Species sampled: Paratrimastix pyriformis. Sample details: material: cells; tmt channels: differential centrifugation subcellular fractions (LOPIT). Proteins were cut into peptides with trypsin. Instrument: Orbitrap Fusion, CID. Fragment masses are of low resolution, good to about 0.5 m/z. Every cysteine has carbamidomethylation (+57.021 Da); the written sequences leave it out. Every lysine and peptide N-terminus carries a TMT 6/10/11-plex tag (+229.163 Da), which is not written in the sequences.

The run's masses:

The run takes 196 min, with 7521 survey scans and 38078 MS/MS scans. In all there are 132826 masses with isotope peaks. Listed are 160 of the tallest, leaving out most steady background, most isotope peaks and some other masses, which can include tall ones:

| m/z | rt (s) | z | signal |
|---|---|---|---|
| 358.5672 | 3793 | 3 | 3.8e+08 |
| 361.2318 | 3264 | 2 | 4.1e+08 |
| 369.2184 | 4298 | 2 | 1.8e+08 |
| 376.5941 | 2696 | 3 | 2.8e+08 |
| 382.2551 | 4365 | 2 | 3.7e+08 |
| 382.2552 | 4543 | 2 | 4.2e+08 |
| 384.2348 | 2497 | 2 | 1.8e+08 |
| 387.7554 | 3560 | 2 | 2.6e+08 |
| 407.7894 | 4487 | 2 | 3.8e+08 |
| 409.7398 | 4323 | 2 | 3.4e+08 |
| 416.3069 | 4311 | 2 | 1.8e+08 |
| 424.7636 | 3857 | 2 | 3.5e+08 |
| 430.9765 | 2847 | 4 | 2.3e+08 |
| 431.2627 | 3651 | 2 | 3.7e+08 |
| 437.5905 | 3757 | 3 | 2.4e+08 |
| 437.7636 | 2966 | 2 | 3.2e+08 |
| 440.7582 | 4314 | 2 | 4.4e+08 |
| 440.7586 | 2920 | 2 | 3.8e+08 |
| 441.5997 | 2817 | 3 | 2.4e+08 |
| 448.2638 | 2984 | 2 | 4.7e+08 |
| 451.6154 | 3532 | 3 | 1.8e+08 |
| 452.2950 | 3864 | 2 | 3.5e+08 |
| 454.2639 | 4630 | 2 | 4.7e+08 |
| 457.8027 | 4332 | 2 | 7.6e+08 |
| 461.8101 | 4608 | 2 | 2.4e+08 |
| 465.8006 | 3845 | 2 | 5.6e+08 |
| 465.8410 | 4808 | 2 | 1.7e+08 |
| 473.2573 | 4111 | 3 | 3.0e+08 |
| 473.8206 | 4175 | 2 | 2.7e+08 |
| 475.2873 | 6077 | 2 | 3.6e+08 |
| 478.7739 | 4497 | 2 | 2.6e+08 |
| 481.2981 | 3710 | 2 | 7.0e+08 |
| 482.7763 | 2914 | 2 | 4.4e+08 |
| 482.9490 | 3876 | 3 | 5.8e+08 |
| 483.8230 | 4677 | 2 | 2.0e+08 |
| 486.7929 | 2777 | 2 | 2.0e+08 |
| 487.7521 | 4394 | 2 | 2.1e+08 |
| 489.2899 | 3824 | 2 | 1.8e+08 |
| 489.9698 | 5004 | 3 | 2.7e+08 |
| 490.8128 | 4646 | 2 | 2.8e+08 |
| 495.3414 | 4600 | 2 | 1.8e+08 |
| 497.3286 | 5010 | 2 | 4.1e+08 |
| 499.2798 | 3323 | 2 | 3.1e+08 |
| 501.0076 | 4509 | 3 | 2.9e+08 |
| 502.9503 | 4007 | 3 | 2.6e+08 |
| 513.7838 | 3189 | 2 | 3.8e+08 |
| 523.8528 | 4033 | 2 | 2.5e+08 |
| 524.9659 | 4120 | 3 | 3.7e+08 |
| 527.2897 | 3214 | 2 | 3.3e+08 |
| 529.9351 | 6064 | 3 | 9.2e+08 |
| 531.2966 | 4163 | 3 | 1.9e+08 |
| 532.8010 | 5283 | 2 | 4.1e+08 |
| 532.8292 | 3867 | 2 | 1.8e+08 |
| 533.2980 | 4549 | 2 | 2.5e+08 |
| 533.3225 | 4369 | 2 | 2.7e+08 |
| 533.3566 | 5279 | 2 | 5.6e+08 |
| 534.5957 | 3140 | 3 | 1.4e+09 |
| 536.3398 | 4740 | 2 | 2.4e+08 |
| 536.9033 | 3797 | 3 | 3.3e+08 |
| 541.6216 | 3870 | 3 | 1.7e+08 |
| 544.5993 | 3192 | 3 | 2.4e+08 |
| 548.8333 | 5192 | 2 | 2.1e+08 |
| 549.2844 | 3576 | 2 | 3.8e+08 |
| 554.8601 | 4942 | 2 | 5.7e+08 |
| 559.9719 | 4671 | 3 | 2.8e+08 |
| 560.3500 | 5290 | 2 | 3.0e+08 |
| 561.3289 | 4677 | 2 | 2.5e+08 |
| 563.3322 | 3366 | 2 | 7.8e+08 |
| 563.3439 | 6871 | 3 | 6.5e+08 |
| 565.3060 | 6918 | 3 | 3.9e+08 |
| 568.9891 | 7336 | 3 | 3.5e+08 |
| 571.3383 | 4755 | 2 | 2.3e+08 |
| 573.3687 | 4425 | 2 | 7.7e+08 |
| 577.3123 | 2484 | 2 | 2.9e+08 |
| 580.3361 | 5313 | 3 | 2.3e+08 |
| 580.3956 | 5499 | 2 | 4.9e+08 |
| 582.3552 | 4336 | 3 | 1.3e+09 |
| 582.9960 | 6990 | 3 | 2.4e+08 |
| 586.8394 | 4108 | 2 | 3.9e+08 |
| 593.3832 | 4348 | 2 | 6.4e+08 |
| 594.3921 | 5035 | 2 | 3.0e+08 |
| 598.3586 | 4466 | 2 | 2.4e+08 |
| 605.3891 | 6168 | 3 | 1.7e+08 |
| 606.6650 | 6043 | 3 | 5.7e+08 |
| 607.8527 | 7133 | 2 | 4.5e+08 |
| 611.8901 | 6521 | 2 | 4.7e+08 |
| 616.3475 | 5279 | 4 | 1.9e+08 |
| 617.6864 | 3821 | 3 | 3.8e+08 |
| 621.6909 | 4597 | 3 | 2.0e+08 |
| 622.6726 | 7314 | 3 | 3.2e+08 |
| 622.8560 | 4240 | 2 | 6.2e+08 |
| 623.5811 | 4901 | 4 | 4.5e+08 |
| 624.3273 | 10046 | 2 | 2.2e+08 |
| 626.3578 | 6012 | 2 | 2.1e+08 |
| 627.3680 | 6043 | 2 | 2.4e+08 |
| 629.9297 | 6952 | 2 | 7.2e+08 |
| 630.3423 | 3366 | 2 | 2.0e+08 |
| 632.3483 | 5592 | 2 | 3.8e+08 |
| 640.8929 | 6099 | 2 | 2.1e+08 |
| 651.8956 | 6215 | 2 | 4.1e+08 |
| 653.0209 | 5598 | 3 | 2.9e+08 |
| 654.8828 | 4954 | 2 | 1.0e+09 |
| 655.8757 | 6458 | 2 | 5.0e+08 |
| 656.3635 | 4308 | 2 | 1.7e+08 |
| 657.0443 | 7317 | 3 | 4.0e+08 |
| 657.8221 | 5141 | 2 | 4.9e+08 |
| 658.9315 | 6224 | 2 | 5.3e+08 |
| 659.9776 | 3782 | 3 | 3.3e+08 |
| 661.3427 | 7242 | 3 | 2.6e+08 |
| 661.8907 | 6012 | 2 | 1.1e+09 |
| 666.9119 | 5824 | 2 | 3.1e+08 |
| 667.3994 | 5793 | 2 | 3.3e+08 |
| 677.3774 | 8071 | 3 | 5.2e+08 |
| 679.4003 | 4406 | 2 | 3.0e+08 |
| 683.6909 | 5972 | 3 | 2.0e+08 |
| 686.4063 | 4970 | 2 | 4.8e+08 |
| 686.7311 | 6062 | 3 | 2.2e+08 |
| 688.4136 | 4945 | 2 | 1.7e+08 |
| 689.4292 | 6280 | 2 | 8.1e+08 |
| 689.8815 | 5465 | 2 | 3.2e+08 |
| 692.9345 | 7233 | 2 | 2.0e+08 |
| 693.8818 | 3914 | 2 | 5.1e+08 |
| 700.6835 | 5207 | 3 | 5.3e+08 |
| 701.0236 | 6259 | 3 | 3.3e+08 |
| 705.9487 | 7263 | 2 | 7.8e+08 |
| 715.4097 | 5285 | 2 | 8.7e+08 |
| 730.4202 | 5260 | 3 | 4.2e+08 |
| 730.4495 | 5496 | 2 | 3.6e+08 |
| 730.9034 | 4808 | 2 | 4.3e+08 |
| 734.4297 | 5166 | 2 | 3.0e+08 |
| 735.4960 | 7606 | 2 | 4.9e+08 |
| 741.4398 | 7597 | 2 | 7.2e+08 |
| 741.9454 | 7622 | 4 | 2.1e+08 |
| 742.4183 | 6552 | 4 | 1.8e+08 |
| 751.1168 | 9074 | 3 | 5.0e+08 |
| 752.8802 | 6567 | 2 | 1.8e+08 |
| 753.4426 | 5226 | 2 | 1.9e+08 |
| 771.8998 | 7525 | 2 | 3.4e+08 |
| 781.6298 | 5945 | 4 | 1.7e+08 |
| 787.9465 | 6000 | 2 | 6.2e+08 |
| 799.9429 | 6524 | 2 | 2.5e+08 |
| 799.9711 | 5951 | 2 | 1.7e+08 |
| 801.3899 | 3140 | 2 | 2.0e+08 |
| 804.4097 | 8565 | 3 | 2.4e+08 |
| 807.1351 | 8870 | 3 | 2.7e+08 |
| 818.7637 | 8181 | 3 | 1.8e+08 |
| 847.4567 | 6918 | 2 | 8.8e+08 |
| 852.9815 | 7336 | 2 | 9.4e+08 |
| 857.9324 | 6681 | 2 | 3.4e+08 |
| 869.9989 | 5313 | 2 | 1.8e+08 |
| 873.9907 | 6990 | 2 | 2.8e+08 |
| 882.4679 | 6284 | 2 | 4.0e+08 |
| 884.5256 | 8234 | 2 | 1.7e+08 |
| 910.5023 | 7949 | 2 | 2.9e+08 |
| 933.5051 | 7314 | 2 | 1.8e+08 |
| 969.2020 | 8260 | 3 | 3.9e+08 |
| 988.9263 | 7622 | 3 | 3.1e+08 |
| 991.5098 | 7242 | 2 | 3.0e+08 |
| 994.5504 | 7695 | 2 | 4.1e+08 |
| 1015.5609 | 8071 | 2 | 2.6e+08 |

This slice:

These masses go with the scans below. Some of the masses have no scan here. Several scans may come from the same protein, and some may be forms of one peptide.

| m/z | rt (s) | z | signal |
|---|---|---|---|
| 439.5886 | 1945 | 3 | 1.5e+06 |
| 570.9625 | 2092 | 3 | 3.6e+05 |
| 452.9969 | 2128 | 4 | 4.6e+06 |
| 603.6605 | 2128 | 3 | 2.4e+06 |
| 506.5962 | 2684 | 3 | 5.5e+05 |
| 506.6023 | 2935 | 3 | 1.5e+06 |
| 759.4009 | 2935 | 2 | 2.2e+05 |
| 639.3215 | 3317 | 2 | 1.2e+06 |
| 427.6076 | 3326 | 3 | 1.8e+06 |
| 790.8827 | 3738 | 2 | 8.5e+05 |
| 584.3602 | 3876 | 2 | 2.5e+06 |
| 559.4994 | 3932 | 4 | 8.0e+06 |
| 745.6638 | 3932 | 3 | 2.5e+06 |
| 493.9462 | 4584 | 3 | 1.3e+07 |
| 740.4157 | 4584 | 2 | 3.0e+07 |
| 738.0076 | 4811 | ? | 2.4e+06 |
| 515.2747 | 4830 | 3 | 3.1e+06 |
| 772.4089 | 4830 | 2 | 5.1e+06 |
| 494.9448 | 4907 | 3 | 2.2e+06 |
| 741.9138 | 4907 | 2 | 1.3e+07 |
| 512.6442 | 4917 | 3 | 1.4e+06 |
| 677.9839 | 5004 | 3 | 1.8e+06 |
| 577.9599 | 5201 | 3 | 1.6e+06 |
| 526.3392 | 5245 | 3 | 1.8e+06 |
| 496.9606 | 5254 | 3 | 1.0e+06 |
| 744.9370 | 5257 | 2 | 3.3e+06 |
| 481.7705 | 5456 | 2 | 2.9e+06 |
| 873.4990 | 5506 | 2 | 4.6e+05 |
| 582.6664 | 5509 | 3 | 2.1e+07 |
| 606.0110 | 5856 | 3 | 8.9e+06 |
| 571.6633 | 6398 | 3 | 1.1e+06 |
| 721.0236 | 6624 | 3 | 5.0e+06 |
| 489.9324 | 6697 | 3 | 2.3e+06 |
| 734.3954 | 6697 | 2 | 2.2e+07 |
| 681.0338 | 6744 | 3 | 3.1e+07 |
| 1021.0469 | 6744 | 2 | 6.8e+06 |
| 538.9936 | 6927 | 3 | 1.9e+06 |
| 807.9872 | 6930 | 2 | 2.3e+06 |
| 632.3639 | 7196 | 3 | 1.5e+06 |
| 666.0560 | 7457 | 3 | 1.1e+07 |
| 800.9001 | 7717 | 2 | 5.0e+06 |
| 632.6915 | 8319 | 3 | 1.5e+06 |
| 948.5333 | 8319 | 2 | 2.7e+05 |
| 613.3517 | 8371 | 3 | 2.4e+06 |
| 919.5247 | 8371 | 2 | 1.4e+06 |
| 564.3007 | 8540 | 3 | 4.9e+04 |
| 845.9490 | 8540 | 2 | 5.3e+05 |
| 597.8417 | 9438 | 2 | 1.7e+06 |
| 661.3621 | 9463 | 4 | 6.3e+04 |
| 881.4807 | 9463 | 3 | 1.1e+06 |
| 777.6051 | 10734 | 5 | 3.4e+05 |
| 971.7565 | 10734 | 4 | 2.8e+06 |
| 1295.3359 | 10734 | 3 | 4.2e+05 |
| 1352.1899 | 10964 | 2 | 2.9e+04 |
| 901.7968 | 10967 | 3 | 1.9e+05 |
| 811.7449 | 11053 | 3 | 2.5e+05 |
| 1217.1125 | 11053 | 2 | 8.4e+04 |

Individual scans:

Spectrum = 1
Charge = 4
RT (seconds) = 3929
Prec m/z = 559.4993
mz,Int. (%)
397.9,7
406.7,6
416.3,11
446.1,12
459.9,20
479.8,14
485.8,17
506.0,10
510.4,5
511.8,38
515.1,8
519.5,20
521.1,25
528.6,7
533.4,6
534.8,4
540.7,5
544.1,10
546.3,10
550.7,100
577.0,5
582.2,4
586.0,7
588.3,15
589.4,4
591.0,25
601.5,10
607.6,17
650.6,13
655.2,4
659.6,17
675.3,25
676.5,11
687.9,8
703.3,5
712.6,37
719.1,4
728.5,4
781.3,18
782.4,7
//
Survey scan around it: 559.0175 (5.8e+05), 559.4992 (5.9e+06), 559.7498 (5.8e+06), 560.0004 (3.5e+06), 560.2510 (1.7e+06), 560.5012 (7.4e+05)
Top hit: ECFDHFDQDHSGDLQR (confidence 99%)
Fragment matches:
406.7  y7 2+
416.3  y3
459.9  b5 2+
485.8  y12 3+
586.0  y10 2+
588.3  y5
589.4  y5 iso1
591.0  b7 2+
607.6  b13 3+
659.6  y11 2+
675.3  y6
712.6  b9 2+
781.3  b4
782.4  b4 iso1

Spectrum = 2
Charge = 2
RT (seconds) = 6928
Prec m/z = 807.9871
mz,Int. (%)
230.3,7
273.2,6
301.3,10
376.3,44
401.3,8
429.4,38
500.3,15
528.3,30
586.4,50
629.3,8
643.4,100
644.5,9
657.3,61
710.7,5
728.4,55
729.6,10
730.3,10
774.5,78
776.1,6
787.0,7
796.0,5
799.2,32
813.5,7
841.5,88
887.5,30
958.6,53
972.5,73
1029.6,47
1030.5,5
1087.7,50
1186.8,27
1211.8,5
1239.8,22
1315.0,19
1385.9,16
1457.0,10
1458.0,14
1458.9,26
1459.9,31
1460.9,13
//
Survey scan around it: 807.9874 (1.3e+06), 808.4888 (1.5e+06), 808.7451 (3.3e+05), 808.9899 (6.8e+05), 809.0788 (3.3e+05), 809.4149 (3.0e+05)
Top hit: AQVEALMGPLK (confidence 99%)
Fragment matches:
273.2  a1
301.3  b1
376.3  y1
401.3  a2
429.4  b2
500.3  a3
528.3  b3
586.4  y3
629.3  a4
643.4  y4
644.5  y4 iso1
657.3  b4
728.4  b5
729.6  b5 iso1
774.5  y5
799.2  precursor-H2O 2+
813.5  a6
841.5  b6
887.5  y6
958.6  y7
972.5  b7
1029.6  b8
1030.5  b8 iso1
1087.7  y8
1186.8  y9
1211.8  a10
1239.8  b10

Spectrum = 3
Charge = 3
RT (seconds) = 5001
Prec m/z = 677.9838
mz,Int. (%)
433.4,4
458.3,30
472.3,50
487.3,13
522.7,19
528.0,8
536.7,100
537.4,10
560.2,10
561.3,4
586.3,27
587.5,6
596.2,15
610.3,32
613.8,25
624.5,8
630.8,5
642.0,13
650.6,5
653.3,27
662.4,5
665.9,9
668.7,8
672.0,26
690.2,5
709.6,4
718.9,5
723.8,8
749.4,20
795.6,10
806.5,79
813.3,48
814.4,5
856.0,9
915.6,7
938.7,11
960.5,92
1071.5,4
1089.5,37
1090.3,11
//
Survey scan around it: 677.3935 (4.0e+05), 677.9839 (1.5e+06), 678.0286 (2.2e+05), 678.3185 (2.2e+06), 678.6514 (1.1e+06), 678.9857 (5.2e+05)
Top hit: SVAVYGHEFCGGCGFR (confidence 99%)
Fragment matches:
472.3  b7 2+
487.3  b3
528.0  b8-H2O 2+
536.7  b8 2+
586.3  b4
587.5  b4 iso1
596.2  y5
610.3  b9 2+
613.8  y10 2+
653.3  y6
672.0  precursor-H2O 3+
718.9  b11 2+
723.8  y12 2+
749.4  b5
806.5  b6
813.3  y7
814.4  y7 iso1
856.0  b14 2+
915.6  a7
960.5  y8
1089.5  y9
1090.3  y9 iso1

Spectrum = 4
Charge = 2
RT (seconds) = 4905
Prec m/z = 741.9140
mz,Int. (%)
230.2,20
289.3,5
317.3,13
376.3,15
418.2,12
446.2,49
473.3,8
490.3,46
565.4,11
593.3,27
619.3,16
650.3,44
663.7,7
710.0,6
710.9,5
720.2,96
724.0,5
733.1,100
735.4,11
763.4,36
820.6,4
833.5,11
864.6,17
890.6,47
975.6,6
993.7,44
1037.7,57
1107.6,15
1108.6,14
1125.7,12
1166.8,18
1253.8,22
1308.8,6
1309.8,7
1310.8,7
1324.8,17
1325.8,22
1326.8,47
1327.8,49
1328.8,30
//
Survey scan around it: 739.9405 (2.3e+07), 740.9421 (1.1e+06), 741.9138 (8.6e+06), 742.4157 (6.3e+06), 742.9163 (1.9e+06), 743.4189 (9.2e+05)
Top hit: SEFGITENK (confidence 99%)
Fragment matches:
289.3  a1
317.3  b1
376.3  y1
418.2  a2
446.2  b2
473.3  y2-NH3
490.3  y2
565.4  a3
593.3  b3
619.3  y3
650.3  b4
733.1  precursor-H2O 2+
735.4  a5
763.4  b5
833.5  y5
864.6  b6
890.6  y6
975.6  b7-H2O
993.7  b7
1037.7  y7
1107.6  b8
1166.8  y8

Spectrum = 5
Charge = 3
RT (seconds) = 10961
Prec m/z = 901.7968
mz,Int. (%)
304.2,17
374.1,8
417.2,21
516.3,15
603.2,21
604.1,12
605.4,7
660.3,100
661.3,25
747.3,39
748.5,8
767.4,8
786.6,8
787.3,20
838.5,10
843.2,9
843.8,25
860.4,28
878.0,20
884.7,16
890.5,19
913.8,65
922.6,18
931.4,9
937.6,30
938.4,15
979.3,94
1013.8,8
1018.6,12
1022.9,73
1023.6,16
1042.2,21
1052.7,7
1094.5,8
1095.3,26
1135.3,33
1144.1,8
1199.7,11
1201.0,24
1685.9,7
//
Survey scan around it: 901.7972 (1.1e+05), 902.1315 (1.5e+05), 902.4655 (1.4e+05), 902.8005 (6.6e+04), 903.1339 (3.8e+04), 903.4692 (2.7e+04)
Top hit: LNFYAVDFDEELSALSGSVLER (confidence 99%)
Fragment matches:
304.2  y2
374.1  y7 2+
417.2  y3
516.3  y4
603.2  y5
660.3  y6
661.3  y6 iso1
747.3  y7
748.5  y7 iso1
767.4  b4
787.3  b11 2+
838.5  b5
843.8  b12 2+
860.4  y8
878.0  b13-H2O 2+
913.8  b14-H2O 2+
922.6  b14 2+
931.4  y9
937.6  b6
938.4  b6 iso1
979.3  b15 2+
1018.6  y10
1022.9  b16 2+
1042.2  b17-H2O 2+ or y19-NH3 2+
1052.7  b7
1094.5  b18 2+
1135.3  b19-H2O 2+
1144.1  b19 2+
1199.7  b8
1201.0  b20 2+
1685.9  b12

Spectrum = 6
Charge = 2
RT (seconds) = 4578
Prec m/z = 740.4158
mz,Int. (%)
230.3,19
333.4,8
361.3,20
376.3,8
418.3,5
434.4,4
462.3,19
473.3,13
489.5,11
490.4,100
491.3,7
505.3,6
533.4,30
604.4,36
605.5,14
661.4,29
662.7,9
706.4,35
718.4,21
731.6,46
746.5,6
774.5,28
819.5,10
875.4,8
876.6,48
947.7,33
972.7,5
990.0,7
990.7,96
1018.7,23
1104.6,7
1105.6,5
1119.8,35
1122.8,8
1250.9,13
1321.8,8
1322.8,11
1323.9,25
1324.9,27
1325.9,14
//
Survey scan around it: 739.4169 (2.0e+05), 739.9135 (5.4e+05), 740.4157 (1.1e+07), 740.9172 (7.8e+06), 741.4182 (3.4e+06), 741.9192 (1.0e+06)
Top hit: MTAAGITDNK (confidence 99%)
Fragment matches:
333.4  a1
361.3  b1
376.3  y1
434.4  a2
462.3  b2
473.3  y2-NH3
490.4  y2
491.3  y2 iso1
505.3  a3
533.4  b3
604.4  b4
661.4  b5
706.4  y4
731.6  precursor-H2O 2+
746.5  a6
774.5  b6
819.5  y5
875.4  b7
876.6  y6
947.7  y7
972.7  b8-H2O
990.7  b8
1018.7  y8
1104.6  b9
1105.6  b9 iso1
1119.8  y9

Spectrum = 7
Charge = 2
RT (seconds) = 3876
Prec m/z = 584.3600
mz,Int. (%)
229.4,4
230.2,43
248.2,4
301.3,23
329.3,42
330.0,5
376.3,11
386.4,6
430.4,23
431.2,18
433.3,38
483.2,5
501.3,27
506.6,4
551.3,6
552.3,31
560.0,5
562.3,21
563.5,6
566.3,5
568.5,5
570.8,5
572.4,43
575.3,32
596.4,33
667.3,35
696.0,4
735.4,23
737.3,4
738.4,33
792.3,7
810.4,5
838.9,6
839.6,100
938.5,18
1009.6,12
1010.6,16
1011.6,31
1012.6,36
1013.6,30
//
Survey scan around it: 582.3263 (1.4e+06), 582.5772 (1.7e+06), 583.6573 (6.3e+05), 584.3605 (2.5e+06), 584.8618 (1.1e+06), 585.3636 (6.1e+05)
Top hit: VTAAYGK (confidence 99%)
Fragment matches:
301.3  a1
329.3  b1
376.3  y1
430.4  b2
433.3  y2
501.3  b3
572.4  b4
575.3  precursor-H2O 2+
596.4  y3
667.3  y4
735.4  b5
738.4  y5
792.3  b6
839.6  y6

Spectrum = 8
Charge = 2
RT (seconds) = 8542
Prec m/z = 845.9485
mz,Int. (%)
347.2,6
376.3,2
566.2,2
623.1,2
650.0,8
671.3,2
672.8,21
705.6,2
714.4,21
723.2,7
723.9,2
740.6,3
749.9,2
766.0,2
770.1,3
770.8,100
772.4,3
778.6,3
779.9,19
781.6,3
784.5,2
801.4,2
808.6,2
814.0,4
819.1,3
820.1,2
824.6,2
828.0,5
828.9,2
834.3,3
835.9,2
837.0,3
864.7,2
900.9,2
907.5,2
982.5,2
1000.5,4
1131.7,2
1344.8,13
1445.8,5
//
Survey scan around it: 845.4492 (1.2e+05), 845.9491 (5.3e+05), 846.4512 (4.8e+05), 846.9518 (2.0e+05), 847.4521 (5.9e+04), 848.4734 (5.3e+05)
Top hit: IAQELSEMNVTIN (confidence 90%)
Fragment matches:
347.2  y3
784.5  b5
837.0  precursor-H2O 2+
907.5  y8
982.5  b7-H2O
1000.5  b7
1131.7  b8
1344.8  b10
1445.8  b11

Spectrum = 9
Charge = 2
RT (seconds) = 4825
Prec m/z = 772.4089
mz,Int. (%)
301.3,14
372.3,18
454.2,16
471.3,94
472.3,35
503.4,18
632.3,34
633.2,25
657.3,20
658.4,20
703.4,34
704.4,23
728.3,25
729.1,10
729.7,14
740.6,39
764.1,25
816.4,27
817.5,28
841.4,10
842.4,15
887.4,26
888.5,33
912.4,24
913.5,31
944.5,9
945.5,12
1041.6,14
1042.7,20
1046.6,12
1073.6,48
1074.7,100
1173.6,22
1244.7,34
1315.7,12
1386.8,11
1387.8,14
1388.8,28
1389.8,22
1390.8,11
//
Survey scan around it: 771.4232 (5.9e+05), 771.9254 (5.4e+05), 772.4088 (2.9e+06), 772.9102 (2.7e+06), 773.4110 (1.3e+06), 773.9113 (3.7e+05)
Top hit: AAMEALAGEPQAR (confidence 99%)
Fragment matches:
301.3  b1
372.3  b2
454.2  y4-NH3
471.3  y4
472.3  y4 iso1
503.4  b3
632.3  b4
657.3  y6
703.4  b5
728.3  y7
816.4  b6
841.4  y8
887.4  b7
912.4  y9
944.5  b8
1041.6  y10
1073.6  b9

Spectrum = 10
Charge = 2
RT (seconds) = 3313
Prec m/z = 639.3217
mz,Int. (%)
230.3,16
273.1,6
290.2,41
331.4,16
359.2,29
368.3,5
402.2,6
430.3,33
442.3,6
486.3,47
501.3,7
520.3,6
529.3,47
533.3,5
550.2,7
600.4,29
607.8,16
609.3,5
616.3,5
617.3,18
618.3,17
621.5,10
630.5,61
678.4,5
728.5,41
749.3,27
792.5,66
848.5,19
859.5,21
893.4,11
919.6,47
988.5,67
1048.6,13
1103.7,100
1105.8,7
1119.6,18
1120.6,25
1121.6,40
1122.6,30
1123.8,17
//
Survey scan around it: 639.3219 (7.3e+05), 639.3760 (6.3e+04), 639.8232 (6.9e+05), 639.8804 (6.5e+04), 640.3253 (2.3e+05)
Top hit: EAVAQMEDR (confidence 99%)
Fragment matches:
273.1  y2-NH3
290.2  y2
359.2  b1
430.3  b2
501.3  a3
529.3  b3
533.3  y4-NH3
550.2  y4
600.4  b4
630.5  precursor-H2O 2+
678.4  y5
728.5  b5
749.3  y6
848.5  y7
859.5  b6
919.6  y8
988.5  b7
1103.7  b8

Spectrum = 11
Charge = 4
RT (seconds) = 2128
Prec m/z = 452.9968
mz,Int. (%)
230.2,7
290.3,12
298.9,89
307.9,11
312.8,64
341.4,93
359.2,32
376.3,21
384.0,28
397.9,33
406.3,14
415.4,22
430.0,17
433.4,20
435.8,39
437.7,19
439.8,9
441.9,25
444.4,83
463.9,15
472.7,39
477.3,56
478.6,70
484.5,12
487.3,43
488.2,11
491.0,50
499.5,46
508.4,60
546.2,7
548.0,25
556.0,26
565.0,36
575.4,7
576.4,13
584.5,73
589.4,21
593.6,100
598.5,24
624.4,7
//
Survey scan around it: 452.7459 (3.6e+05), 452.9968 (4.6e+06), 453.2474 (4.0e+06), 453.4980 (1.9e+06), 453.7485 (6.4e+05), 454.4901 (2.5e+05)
Top hit: EQHGIADNTHTK (confidence 99%)
Fragment matches:
307.9  y3 2+
312.8  b3 2+
341.4  b4 2+
359.2  b1
376.3  y1
397.9  b5 2+
415.4  y5 2+
433.4  b6 2+
472.7  y6 2+
477.3  y2
484.5  y11 3+
487.3  b2
488.2  b2 iso1
491.0  b7 2+
508.4  y7 2+
548.0  b8 2+
565.0  y8 2+
589.4  b9-H2O 2+
593.6  y9 2+
598.5  b9 2+
624.4  b3

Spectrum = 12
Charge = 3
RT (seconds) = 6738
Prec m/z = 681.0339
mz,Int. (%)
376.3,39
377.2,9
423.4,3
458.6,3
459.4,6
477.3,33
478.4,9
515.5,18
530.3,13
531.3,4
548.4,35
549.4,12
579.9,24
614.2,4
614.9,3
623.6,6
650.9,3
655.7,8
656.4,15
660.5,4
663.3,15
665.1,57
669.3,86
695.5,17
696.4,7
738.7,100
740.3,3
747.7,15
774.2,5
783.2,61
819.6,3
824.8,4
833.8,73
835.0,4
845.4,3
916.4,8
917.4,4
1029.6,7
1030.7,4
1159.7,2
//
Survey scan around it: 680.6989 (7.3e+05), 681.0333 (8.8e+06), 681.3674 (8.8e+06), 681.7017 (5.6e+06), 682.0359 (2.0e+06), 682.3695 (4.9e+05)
Top hit: LDSDNAAIESTFATK (confidence 99%)
Fragment matches:
376.3  y1
377.2  y1 iso1
477.3  y2
478.4  y2 iso1
515.5  b8 2+
530.3  y3-H2O
548.4  y3
549.4  y3 iso1
579.9  b9 2+
623.6  b10 2+
660.5  b4
665.1  b11-H2O 2+
695.5  y4
696.4  y4 iso1
738.7  b12-H2O 2+
747.7  b12 2+
783.2  b13 2+
833.8  b14 2+
845.4  b6
916.4  b7
917.4  b7 iso1
1029.6  b8
1030.7  b8 iso1

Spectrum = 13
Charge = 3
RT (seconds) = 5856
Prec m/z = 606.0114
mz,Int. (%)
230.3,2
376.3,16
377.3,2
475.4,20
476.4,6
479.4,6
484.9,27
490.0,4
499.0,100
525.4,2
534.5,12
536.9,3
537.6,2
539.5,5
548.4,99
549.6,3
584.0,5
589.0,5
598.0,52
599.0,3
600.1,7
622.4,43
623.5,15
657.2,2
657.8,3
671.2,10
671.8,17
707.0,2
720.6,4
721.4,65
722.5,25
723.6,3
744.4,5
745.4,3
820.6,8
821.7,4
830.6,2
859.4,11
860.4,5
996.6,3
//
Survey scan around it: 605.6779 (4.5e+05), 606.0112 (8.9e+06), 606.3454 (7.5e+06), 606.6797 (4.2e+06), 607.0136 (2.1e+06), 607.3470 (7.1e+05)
Top hit: AQWEDHVVFVK (confidence 99%)
Fragment matches:
376.3  y1
377.3  y1 iso1
475.4  y2
476.4  y2 iso1
479.4  y6 2+
499.0  b6 2+
536.9  y7 2+
548.4  b7 2+
589.0  b8-H2O 2+
598.0  b8 2+
600.1  precursor-H2O 3+
622.4  y3
623.5  y3 iso1
671.8  b9 2+
721.4  y4
722.5  y4 iso1
744.4  b4
745.4  b4 iso1
820.6  y5
821.7  y5 iso1
859.4  b5
860.4  b5 iso1
996.6  b6

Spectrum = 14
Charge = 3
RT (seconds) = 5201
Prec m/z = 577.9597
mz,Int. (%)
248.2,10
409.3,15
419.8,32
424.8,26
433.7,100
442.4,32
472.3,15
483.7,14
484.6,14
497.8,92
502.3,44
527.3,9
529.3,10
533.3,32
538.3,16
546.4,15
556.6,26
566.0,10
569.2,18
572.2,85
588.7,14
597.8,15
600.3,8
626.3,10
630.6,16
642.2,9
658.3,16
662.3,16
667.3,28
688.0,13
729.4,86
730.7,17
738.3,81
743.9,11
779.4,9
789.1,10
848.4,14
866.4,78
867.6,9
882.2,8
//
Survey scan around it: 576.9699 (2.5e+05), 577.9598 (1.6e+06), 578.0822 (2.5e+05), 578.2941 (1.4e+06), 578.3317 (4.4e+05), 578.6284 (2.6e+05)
Top hit: LEWAHQAEEYAR (confidence 99%)
Fragment matches:
409.3  y3
433.7  y7 2+ or b5 2+
472.3  b2
497.8  b6 2+
502.3  y8 2+
533.3  b7 2+
538.3  y4
572.2  precursor-H2O 3+
597.8  b8 2+
658.3  b3
662.3  b9 2+
667.3  y5
729.4  b4
738.3  y6
743.9  b10 2+
779.4  b11 2+
848.4  b5-H2O
866.4  y7
867.6  y7 iso1

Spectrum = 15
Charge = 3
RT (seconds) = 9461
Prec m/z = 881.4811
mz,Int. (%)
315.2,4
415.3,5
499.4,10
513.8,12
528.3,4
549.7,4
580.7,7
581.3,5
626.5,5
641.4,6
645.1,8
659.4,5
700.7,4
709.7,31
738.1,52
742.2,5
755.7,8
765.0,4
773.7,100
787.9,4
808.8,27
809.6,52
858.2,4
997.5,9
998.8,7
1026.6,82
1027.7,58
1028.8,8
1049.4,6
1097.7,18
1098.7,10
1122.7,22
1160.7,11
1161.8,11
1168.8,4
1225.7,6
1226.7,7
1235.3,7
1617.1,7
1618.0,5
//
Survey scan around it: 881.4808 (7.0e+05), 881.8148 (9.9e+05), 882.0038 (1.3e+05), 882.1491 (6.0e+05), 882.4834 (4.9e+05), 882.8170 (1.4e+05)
Top hit: IVAIEELYQEGAAPAAQLEELR (confidence 99%)
Fragment matches:
315.2  a1
499.4  b7 2+
513.8  y9 2+
528.3  y4-H2O
549.7  y10 2+
626.5  b4
641.4  y5-H2O
645.1  b9 2+
659.4  y5
709.7  b10 2+
738.1  b11 2+
742.2  y14 2+
755.7  b5
773.7  b12 2+
808.8  b13 2+
997.5  b7
1026.6  y9
1027.7  y9 iso1
1049.4  b18 2+
1097.7  y10
1098.7  y10 iso1
1160.7  b8
1168.8  y11
1225.7  y12
1617.1  b13
1618.0  b13 iso1

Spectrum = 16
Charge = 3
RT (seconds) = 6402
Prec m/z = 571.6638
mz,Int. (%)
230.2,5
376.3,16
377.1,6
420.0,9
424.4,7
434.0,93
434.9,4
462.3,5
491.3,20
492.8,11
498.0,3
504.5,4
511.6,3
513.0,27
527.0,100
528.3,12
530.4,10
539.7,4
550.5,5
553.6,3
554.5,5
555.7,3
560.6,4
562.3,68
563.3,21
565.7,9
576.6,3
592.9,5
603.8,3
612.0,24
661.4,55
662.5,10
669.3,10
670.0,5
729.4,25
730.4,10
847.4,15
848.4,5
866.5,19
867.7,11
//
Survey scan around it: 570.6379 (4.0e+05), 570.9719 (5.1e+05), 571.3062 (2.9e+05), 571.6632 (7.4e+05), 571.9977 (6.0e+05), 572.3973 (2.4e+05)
Top hit: ISGLEHWVADK (confidence 99%)
Fragment matches:
376.3  y1
424.4  y5 2+
434.0  b6 2+
491.3  y2
492.8  y6 2+
527.0  b7 2+
562.3  y3
563.3  y3 iso1
565.7  precursor-H2O 3+
576.6  b8 2+
612.0  b9 2+
661.4  y4
662.5  y4 iso1
669.3  b10 2+
729.4  b5
730.4  b5 iso1
847.4  y5
866.5  b6
867.7  b6 iso1

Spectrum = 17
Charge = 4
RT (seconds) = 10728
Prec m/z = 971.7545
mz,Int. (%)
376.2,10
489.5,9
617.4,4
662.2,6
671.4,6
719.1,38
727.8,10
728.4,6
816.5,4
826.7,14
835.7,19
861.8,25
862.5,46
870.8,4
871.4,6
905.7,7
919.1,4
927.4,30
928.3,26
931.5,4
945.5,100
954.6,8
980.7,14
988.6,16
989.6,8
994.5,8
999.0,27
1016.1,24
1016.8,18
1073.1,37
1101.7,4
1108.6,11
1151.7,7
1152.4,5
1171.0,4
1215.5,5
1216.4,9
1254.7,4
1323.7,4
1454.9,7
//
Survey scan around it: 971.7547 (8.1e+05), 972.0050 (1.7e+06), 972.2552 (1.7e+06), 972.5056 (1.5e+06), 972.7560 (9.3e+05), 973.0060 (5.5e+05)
Top hit: AIAMNTYMESIQSALAAPMLDTETLGDAQQLK (confidence 99%)
Fragment matches:
376.2  y1
489.5  y2
617.4  y3
671.4  b10 2+
727.8  b11 2+
728.4  y4-NH3
816.5  y5
835.7  b13 2+
927.4  b15 2+
931.5  y6
945.5  y15 2+
980.7  y16 2+
988.6  y7
994.5  b7
999.0  b17 2+
1016.1  y17 2+
1073.1  y18 2+
1101.7  y8
1108.6  b8-NH3 or y19 2+
1151.7  y20 2+
1215.5  y21 2+
1254.7  b9
1323.7  b10-H2O
1454.9  b11

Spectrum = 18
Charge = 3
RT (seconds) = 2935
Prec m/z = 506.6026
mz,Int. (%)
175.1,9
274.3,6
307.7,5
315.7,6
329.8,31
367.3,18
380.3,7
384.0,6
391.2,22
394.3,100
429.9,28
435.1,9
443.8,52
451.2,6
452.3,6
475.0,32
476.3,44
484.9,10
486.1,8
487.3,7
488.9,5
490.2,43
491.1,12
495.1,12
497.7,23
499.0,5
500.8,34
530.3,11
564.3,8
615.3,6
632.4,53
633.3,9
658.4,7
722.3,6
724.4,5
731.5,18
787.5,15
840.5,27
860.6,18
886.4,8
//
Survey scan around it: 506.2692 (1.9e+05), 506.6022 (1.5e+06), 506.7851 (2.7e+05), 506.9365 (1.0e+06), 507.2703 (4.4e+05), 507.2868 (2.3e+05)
Top hit: HYQEVQISER (confidence 99%)
Fragment matches:
175.1  y1
307.7  y5-H2O 2+
329.8  b3 2+
367.3  b1
391.2  y3
394.3  b4 2+
443.8  b5 2+
495.1  y8 2+
500.8  precursor-H2O 3+
530.3  b2
564.3  b7 2+
632.4  y5
633.3  y5 iso1
658.4  b3
731.5  y6
787.5  b4
860.6  y7
886.4  b5

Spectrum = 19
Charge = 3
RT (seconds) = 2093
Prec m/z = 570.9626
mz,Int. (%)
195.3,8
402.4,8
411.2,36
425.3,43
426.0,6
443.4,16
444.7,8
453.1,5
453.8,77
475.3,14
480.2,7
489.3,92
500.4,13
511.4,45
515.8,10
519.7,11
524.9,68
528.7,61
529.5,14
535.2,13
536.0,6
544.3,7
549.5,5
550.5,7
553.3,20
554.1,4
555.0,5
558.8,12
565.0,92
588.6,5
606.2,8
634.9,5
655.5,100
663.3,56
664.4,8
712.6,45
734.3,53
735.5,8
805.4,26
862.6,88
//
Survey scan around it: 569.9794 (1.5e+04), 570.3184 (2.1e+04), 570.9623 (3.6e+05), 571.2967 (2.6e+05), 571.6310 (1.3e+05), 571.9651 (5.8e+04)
Top hit: AAAPDGHGAAGATTGTR (confidence 99%)
Fragment matches:
425.3  b7 2+ or b3-H2O
443.4  b3
444.7  b8-H2O 2+
453.8  b8 2+
480.2  b9-H2O 2+
489.3  b9 2+
500.4  y11 2+
515.8  b10-H2O 2+
519.7  y12-H2O 2+
524.9  b10 2+
528.7  y12 2+
535.2  y5
536.0  y5 iso1
544.3  b11-H2O 2+
553.3  b11 2+
565.0  precursor-H2O 3+
606.2  y6
634.9  y14 2+
655.5  b5
663.3  y7
664.4  y7 iso1
712.6  b6
734.3  y8
735.5  y8 iso1
805.4  y9
862.6  y10

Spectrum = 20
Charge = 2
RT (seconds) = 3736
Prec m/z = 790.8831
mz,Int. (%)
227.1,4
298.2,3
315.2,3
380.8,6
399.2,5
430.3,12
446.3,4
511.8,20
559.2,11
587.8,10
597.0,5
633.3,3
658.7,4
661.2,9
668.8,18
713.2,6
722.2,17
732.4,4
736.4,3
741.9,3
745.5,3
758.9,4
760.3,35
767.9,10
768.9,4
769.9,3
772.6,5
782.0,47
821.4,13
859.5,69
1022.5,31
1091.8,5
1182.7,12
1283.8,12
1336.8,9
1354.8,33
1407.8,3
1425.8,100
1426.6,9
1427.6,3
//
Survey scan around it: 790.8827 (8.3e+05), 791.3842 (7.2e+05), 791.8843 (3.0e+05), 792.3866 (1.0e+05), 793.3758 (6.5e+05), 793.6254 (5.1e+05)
Top hit: SENTVVYCTAAH (confidence 99%)
Fragment matches:
227.1  y2
298.2  y3
399.2  y4
446.3  b2
559.2  y5
633.3  a4
661.2  b4
722.2  y6
732.4  a5
760.3  b5
782.0  precursor-H2O 2+
821.4  y7
859.5  b6
1022.5  b7
1182.7  b8
1283.8  b9
1336.8  b10-H2O
1354.8  b10
1407.8  b11-H2O
1425.8  b11
1426.6  b11 iso1

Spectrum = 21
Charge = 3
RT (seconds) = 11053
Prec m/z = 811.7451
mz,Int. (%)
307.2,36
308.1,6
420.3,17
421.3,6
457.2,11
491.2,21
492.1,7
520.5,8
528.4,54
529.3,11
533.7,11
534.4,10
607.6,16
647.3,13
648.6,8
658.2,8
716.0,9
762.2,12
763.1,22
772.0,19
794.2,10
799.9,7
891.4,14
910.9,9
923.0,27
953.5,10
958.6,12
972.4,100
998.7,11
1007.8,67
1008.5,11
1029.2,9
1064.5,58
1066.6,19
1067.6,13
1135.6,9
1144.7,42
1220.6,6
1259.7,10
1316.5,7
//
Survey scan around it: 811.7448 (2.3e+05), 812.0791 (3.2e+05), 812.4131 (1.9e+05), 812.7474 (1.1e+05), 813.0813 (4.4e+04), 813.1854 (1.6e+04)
Top hit: NIAPVNDIFTDLEDGVALCQ (confidence 99%)
Fragment matches:
307.2  y2
420.3  y3
421.3  y3 iso1
457.2  b2
491.2  y4
492.1  y4 iso1
528.4  b3
529.3  b3 iso1
647.3  y6
658.2  b10 2+
762.2  y7
763.1  b12-H2O 2+
772.0  b12 2+
891.4  y8
953.5  b7
972.4  b16 2+
998.7  b17-H2O 2+
1007.8  b17 2+
1064.5  b18 2+
1066.6  b8
1067.6  b8 iso1
1220.6  y11

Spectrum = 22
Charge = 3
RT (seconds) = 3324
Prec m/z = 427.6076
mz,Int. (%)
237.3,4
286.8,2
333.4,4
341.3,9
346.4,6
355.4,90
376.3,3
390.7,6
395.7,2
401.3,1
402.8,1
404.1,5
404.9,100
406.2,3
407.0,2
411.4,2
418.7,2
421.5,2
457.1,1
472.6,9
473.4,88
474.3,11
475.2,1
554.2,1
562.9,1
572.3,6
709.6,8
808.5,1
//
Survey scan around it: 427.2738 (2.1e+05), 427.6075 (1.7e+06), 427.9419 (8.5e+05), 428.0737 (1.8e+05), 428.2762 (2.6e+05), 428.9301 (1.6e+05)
Top hit: AIGTHVPK (confidence 99%)
Fragment matches:
355.4  y4 2+ or b5 2+
376.3  y1
404.9  b6 2+
473.4  y2
474.3  y2 iso1
808.5  b6

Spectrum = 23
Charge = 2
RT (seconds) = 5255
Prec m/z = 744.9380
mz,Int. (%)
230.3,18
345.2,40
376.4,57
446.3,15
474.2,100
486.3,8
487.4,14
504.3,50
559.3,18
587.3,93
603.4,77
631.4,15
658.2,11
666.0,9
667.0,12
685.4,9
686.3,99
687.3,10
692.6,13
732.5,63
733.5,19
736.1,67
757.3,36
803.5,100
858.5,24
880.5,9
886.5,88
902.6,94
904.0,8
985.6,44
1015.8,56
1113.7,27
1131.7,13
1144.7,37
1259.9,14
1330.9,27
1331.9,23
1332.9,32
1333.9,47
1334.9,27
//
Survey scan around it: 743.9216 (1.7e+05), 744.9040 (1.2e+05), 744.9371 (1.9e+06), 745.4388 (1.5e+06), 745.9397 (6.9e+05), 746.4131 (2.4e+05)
Top hit: DEIVAEVQK (confidence 99%)
Fragment matches:
345.2  b1
376.4  y1
446.3  a2
474.2  b2
486.3  y2-H2O
487.4  y2-NH3
504.3  y2
559.3  a3
587.3  b3
603.4  y3
686.3  b4
687.3  b4 iso1
732.5  y4
733.5  y4 iso1
736.1  precursor-H2O 2+
757.3  b5
803.5  y5
858.5  a6
886.5  b6
902.6  y6
985.6  b7
1015.8  y7
1113.7  b8
1144.7  y8

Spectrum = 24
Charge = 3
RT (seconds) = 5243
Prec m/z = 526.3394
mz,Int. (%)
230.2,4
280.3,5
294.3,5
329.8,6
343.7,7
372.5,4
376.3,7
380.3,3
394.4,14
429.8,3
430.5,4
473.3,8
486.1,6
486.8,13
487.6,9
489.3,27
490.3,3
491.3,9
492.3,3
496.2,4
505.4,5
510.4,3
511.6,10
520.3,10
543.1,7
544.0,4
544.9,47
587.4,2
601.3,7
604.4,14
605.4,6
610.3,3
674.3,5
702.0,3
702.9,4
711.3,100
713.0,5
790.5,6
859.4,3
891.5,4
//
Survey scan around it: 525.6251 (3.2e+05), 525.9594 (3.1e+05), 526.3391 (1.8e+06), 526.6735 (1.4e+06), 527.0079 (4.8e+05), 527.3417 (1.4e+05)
Top hit: KVTWDLK (confidence 99%)
Fragment matches:
376.3  y1
394.4  b3 2+
486.8  y6-H2O 2+
487.6  b4 2+
489.3  y2
490.3  y2 iso1
520.3  precursor-H2O 3+
544.9  b5 2+
604.4  y3
605.4  y3 iso1
790.5  y4
891.5  y5

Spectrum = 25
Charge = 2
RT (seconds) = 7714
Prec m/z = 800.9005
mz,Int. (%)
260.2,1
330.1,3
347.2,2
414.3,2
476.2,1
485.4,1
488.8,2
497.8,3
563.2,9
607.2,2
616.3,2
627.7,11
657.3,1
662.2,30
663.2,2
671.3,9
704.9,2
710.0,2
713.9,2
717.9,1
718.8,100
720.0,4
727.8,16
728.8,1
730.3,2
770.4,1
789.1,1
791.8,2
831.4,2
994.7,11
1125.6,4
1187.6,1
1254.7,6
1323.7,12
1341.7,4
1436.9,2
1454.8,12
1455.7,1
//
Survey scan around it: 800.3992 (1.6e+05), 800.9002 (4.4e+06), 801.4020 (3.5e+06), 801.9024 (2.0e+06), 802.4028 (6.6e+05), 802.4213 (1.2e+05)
Relative to scan 17, this peptide measures about 2283.20 Da lighter. Shared peaks include scan 17's b7, b9 and b11.
Top hit: AIAMNTYMESIQ (confidence 99%)
Fragment matches:
260.2  y2
330.1  y3-NH3
347.2  y3
414.3  b2
485.4  b3
607.2  y5
831.4  b6
994.7  b7
1125.6  b8
1254.7  b9
1323.7  b10-H2O
1341.7  b10
1454.8  b11
1455.7  b11 iso1

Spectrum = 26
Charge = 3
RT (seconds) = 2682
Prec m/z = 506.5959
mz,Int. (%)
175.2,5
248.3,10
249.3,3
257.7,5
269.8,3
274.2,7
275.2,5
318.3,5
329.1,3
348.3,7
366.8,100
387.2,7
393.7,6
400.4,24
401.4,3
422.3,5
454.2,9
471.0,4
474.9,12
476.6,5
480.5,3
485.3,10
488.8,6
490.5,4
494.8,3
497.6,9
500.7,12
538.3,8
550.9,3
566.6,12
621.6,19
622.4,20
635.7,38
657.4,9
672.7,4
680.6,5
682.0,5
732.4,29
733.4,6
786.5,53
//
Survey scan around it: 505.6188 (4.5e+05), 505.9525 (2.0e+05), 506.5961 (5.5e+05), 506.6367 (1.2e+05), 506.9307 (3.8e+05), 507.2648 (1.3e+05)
Top hit: AVPCEPPPHER (confidence 99%)
Fragment matches:
175.2  y1
269.8  y4 2+
318.3  y5 2+
366.8  y6 2+
400.4  b2
401.4  b2 iso1
497.6  b3
500.7  precursor-H2O 3+
538.3  y4
635.7  y5
657.4  b4
672.7  b10 2+
732.4  y6
733.4  y6 iso1
786.5  b5

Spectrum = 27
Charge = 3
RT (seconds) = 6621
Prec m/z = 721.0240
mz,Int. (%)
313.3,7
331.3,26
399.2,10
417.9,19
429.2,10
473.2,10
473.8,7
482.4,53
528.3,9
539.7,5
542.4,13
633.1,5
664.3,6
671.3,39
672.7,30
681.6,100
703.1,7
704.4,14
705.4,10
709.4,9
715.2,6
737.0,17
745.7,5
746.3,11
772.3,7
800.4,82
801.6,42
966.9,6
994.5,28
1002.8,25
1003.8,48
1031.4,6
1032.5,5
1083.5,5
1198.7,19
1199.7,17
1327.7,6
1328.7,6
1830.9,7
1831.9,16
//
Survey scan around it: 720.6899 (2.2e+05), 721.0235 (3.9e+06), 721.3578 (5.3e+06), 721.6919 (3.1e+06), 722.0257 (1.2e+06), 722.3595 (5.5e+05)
Top hit: GAALEEPWDELGSMDRR (confidence 99%)
Fragment matches:
313.3  y2-H2O
331.3  y2
417.9  y7 2+
429.2  b3
473.2  y8-H2O 2+
482.4  y8 2+
539.7  y9 2+
542.4  b4
633.1  y10 2+
671.3  b5
672.7  y11-H2O 2+ or y11-NH3 2+
681.6  y11 2+
704.4  y6-NH3
715.2  precursor-H2O 3+
737.0  y12-H2O 2+
746.3  y12 2+
800.4  b6
801.6  b6 iso1
1083.5  b8
1198.7  b9
1199.7  b9 iso1
1327.7  b10
1328.7  b10 iso1
1830.9  b15

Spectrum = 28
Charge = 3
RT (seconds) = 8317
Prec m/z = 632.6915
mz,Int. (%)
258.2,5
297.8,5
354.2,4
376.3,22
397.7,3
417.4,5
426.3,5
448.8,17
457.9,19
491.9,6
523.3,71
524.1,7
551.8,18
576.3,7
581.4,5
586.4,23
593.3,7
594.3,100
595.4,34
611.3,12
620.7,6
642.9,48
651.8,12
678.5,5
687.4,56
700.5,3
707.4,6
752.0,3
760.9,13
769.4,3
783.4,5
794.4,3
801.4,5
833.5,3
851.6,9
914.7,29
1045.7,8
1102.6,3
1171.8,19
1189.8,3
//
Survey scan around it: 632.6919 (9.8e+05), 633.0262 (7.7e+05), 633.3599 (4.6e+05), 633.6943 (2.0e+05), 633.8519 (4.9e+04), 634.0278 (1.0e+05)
Top hit: LEVETIMGSIAM(ox)K (confidence 99%)
Fragment matches:
297.8  y3 2+
354.2  y4 2+
376.3  y1
397.7  y5 2+
417.4  y6-H2O 2+
426.3  y6 2+
448.8  b6-H2O 2+
457.9  b6 2+
491.9  y7 2+
523.3  y2
524.1  y2 iso1
551.8  b8 2+
576.3  y3-H2O
586.4  b9-H2O 2+
594.3  y3
642.9  b10-H2O 2+
651.8  b10 2+
678.5  b11-H2O 2+
687.4  b11 2+
700.5  b4
707.4  y4
752.0  b12-H2O 2+
760.9  b12 2+
783.4  b5-H2O
794.4  y5
801.4  b5
833.5  y6-H2O
851.6  y6
914.7  b6
1045.7  b7
1102.6  b8
1189.8  b9

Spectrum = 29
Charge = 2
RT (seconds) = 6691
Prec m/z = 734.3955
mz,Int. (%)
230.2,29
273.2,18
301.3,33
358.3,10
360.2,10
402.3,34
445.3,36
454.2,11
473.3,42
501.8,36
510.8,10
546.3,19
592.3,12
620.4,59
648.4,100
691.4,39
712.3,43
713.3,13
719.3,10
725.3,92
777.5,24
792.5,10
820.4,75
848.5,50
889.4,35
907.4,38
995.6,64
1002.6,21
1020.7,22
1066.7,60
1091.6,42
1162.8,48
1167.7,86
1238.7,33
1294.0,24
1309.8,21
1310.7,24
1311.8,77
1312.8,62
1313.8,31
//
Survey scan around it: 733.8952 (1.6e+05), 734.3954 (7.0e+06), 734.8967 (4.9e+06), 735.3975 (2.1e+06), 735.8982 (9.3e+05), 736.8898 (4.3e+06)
Top hit: ATAFAESLAAMR (confidence 99%)
Fragment matches:
273.2  a1
301.3  b1
360.2  y3-NH3
402.3  b2
445.3  a3
473.3  b3
592.3  a4
620.4  b4
648.4  y6
691.4  b5
725.3  precursor-H2O 2+
777.5  y7
792.5  a6
820.4  b6
848.5  y8
889.4  b7-H2O
907.4  b7
995.6  y9
1002.6  b8-H2O
1020.7  b8
1066.7  y10
1091.6  b9
1162.8  b10
1167.7  y11

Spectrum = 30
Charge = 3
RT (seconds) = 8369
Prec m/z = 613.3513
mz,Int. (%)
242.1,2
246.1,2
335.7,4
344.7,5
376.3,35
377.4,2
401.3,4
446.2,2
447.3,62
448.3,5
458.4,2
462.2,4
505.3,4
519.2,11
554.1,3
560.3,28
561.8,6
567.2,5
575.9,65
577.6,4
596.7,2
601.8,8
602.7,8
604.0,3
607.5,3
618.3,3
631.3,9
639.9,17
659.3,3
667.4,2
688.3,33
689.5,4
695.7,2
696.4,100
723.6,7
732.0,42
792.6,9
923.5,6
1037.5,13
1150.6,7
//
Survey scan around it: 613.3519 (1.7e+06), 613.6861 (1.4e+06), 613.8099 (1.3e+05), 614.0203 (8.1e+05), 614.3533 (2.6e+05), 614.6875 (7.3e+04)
Top hit: AFTGWMNIQLAK (confidence 99%)
Fragment matches:
344.7  y4 2+
376.3  y1
377.4  y1 iso1
401.3  y5 2+
447.3  y2
448.3  b2
458.4  y6 2+
462.2  b6 2+
519.2  b7 2+
560.3  y3
575.9  b8 2+
631.3  b9-H2O 2+ or b9-NH3 2+
639.9  b9 2+
732.0  b11 2+
792.6  b5
923.5  b6
1037.5  b7
1150.6  b8

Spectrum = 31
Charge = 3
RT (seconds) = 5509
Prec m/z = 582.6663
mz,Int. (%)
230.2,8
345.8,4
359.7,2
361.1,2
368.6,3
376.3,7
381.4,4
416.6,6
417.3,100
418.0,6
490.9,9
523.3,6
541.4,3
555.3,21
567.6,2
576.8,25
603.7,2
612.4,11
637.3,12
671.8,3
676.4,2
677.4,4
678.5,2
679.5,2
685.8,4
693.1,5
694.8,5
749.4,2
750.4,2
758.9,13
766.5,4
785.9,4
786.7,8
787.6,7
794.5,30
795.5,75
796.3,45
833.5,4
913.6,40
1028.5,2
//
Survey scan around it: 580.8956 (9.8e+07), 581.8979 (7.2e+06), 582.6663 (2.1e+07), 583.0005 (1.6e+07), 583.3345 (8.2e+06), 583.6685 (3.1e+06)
Top hit: MKDFENFK (confidence 99%)
Fragment matches:
361.1  b1
376.3  y1
417.3  b3 2+
490.9  b4 2+
523.3  y2
555.3  b5 2+
576.8  precursor-H2O 3+
612.4  b6 2+
637.3  y3
685.8  b7 2+
749.4  y4-NH3
766.5  y4
833.5  b3
913.6  y5
1028.5  y6

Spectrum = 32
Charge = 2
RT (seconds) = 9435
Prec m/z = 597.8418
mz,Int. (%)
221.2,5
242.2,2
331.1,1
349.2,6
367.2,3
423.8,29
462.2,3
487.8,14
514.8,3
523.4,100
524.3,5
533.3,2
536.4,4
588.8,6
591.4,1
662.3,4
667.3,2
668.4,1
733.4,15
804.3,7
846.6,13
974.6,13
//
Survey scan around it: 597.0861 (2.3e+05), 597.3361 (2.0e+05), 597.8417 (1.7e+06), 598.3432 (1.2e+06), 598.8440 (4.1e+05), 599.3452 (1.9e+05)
Top hit: FTLAALQAM (confidence 99%)
Fragment matches:
221.2  y2
331.1  y3-H2O
349.2  y3
462.2  y4
533.3  y5
588.8  precursor-H2O 2+
591.4  b3
662.3  b4
733.4  b5
846.6  b6
974.6  b7

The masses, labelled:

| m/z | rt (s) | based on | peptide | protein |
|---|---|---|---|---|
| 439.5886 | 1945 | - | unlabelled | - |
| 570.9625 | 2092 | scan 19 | AAAPDGHGAAGATTGTR | Hydrolase (A0ABQ8UVR1) |
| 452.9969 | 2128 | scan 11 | EQHGIADNTHTK | Alpha-actinin A (A0ABQ8U4V7) |
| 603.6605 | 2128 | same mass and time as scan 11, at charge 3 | EQHGIADNTHTK | Alpha-actinin A (A0ABQ8U4V7) |
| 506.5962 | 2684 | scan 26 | AVPCEPPPHER | Hydrolase (A0ABQ8UVR1) |
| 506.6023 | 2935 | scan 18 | HYQEVQISER | Alpha-actinin A (A0ABQ8U4V7) |
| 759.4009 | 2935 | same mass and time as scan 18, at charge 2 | HYQEVQISER | Alpha-actinin A (A0ABQ8U4V7) |
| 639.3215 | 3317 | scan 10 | EAVAQMEDR | Alpha-actinin A (A0ABQ8U4V7) |
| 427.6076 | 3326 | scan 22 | AIGTHVPK | Cwf18 pre-mRNA splicing factor (A0ABQ8UQ91) |
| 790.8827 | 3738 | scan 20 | SENTVVYCTAAH | ADP-ribosylation/crystallin J1 (A0ABQ8UE06) |
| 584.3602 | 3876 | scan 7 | VTAAYGK | Alpha-actinin A (A0ABQ8U4V7) |
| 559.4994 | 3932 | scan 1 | ECFDHFDQDHSGDLQR | Alpha-actinin A (A0ABQ8U4V7) |
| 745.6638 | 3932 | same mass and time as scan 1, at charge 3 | ECFDHFDQDHSGDLQR | Alpha-actinin A (A0ABQ8U4V7) |
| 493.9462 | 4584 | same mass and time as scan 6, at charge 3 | MTAAGITDNK | Alpha-actinin A (A0ABQ8U4V7) |
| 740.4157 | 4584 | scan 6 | MTAAGITDNK | Alpha-actinin A (A0ABQ8U4V7) |
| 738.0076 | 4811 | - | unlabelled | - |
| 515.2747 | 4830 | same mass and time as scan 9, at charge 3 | AAMEALAGEPQAR | Alpha-actinin A (A0ABQ8U4V7) |
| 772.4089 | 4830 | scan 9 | AAMEALAGEPQAR | Alpha-actinin A (A0ABQ8U4V7) |
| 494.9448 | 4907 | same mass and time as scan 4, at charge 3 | SEFGITENK | Alpha-actinin A (A0ABQ8U4V7) |
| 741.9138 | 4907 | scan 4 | SEFGITENK | Alpha-actinin A (A0ABQ8U4V7) |
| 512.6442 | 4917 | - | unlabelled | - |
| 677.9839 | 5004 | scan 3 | SVAVYGHEFCGGCGFR | ADP-ribosylation/crystallin J1 (A0ABQ8UE06) |
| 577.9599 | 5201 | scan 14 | LEWAHQAEEYAR | Alpha-actinin A (A0ABQ8U4V7) |
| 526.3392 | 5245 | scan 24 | KVTWDLK | Cwf18 pre-mRNA splicing factor (A0ABQ8UQ91) |
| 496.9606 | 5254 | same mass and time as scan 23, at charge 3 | DEIVAEVQK | Alpha-actinin A (A0ABQ8U4V7) |
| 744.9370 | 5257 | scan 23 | DEIVAEVQK | Alpha-actinin A (A0ABQ8U4V7) |
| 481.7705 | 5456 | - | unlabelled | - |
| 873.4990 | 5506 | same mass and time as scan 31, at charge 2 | MKDFENFK | Alpha-actinin A (A0ABQ8U4V7) |
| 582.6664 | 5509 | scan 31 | MKDFENFK | Alpha-actinin A (A0ABQ8U4V7) |
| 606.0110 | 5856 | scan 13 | AQWEDHVVFVK | Alpha-actinin A (A0ABQ8U4V7) |
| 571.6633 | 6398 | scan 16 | ISGLEHWVADK | Alpha-actinin A (A0ABQ8U4V7) |
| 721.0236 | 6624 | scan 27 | GAALEEPWDELGSMDRR | Alpha-actinin A (A0ABQ8U4V7) |
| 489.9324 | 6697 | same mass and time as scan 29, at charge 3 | ATAFAESLAAMR | Alpha-actinin A (A0ABQ8U4V7) |
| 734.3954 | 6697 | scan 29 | ATAFAESLAAMR | Alpha-actinin A (A0ABQ8U4V7) |
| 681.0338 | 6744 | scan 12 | LDSDNAAIESTFATK | Alpha-actinin A (A0ABQ8U4V7) |
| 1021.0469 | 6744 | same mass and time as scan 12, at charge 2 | LDSDNAAIESTFATK | Alpha-actinin A (A0ABQ8U4V7) |
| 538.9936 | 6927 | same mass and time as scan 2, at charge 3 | AQVEALMGPLK | Alpha-actinin A (A0ABQ8U4V7) |
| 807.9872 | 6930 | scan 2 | AQVEALMGPLK | Alpha-actinin A (A0ABQ8U4V7) |
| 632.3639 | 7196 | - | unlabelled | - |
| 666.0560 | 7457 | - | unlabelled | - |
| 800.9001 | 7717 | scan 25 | AIAMNTYMESIQ | Alpha-actinin A (A0ABQ8U4V7) |
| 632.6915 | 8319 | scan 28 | LEVETIMGSIAM(ox)K | Alpha-actinin A (A0ABQ8U4V7) |
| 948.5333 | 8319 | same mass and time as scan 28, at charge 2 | LEVETIMGSIAM(ox)K | Alpha-actinin A (A0ABQ8U4V7) |
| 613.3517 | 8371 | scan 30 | AFTGWMNIQLAK | Alpha-actinin A (A0ABQ8U4V7) |
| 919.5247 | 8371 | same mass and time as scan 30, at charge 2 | AFTGWMNIQLAK | Alpha-actinin A (A0ABQ8U4V7) |
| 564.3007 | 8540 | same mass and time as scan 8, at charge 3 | IAQELSEMNVTIN | Alpha-actinin A (A0ABQ8U4V7) |
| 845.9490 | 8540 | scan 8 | IAQELSEMNVTIN | Alpha-actinin A (A0ABQ8U4V7) |
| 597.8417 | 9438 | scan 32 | FTLAALQAM | Alpha-actinin A (A0ABQ8U4V7) |
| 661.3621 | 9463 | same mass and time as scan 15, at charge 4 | IVAIEELYQEGAAPAAQLEELR | Alpha-actinin A (A0ABQ8U4V7) |
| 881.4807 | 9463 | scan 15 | IVAIEELYQEGAAPAAQLEELR | Alpha-actinin A (A0ABQ8U4V7) |
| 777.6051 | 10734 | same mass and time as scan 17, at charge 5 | AIAMNTYMESIQSALAAPMLDTETLGDAQQLK | Alpha-actinin A (A0ABQ8U4V7) |
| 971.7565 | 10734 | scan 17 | AIAMNTYMESIQSALAAPMLDTETLGDAQQLK | Alpha-actinin A (A0ABQ8U4V7) |
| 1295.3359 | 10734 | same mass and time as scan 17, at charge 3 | AIAMNTYMESIQSALAAPMLDTETLGDAQQLK | Alpha-actinin A (A0ABQ8U4V7) |
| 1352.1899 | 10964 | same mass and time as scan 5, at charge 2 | LNFYAVDFDEELSALSGSVLER | Hydrolase (A0ABQ8UVR1) |
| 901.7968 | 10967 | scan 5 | LNFYAVDFDEELSALSGSVLER | Hydrolase (A0ABQ8UVR1) |
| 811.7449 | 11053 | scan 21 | NIAPVNDIFTDLEDGVALCQ | Alpha-actinin A (A0ABQ8U4V7) |
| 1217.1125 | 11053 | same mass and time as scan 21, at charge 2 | NIAPVNDIFTDLEDGVALCQ | Alpha-actinin A (A0ABQ8U4V7) |

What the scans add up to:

- Scans 1, 2, 4, 6, 7, 8, 9, 10, 11, 12, 13, 14, 15, 16, 17, 18, 21, 23, 25, 27, 28, 29, 30, 31 and 32: 25 peptides of Alpha-actinin A (PAPYR_10900, A0ABQ8U4V7). These scans cover residues 15-26, 28-47, 270-278, 291-298, 310-322, 432-442, 494-503, 579-593, 604-613, 673-683, 843-853, 884-918, 926-934, 968-979, 1028-1048, 1076-1087, 1108-1131, 1202-1233, 1358-1379 and 1429-1444 of its 1554 residues.
- Scans 3 and 20: 2 peptides of ADP-ribosylation/crystallin J1 (PAPYR_6986, A0ABQ8UE06). These scans cover residues 72-83 and 102-117 of its 627 residues.
- Scans 5, 19 and 26: 3 peptides of Hydrolase (PAPYR_455, A0ABQ8UVR1). These scans cover residues 102-123, 577-593 and 738-748 of its 1192 residues.
- Scans 22 and 24: 2 peptides of Cwf18 pre-mRNA splicing factor (PAPYR_4573, A0ABQ8UQ91). These scans cover residues 31-38 and 69-75 of its 171 residues.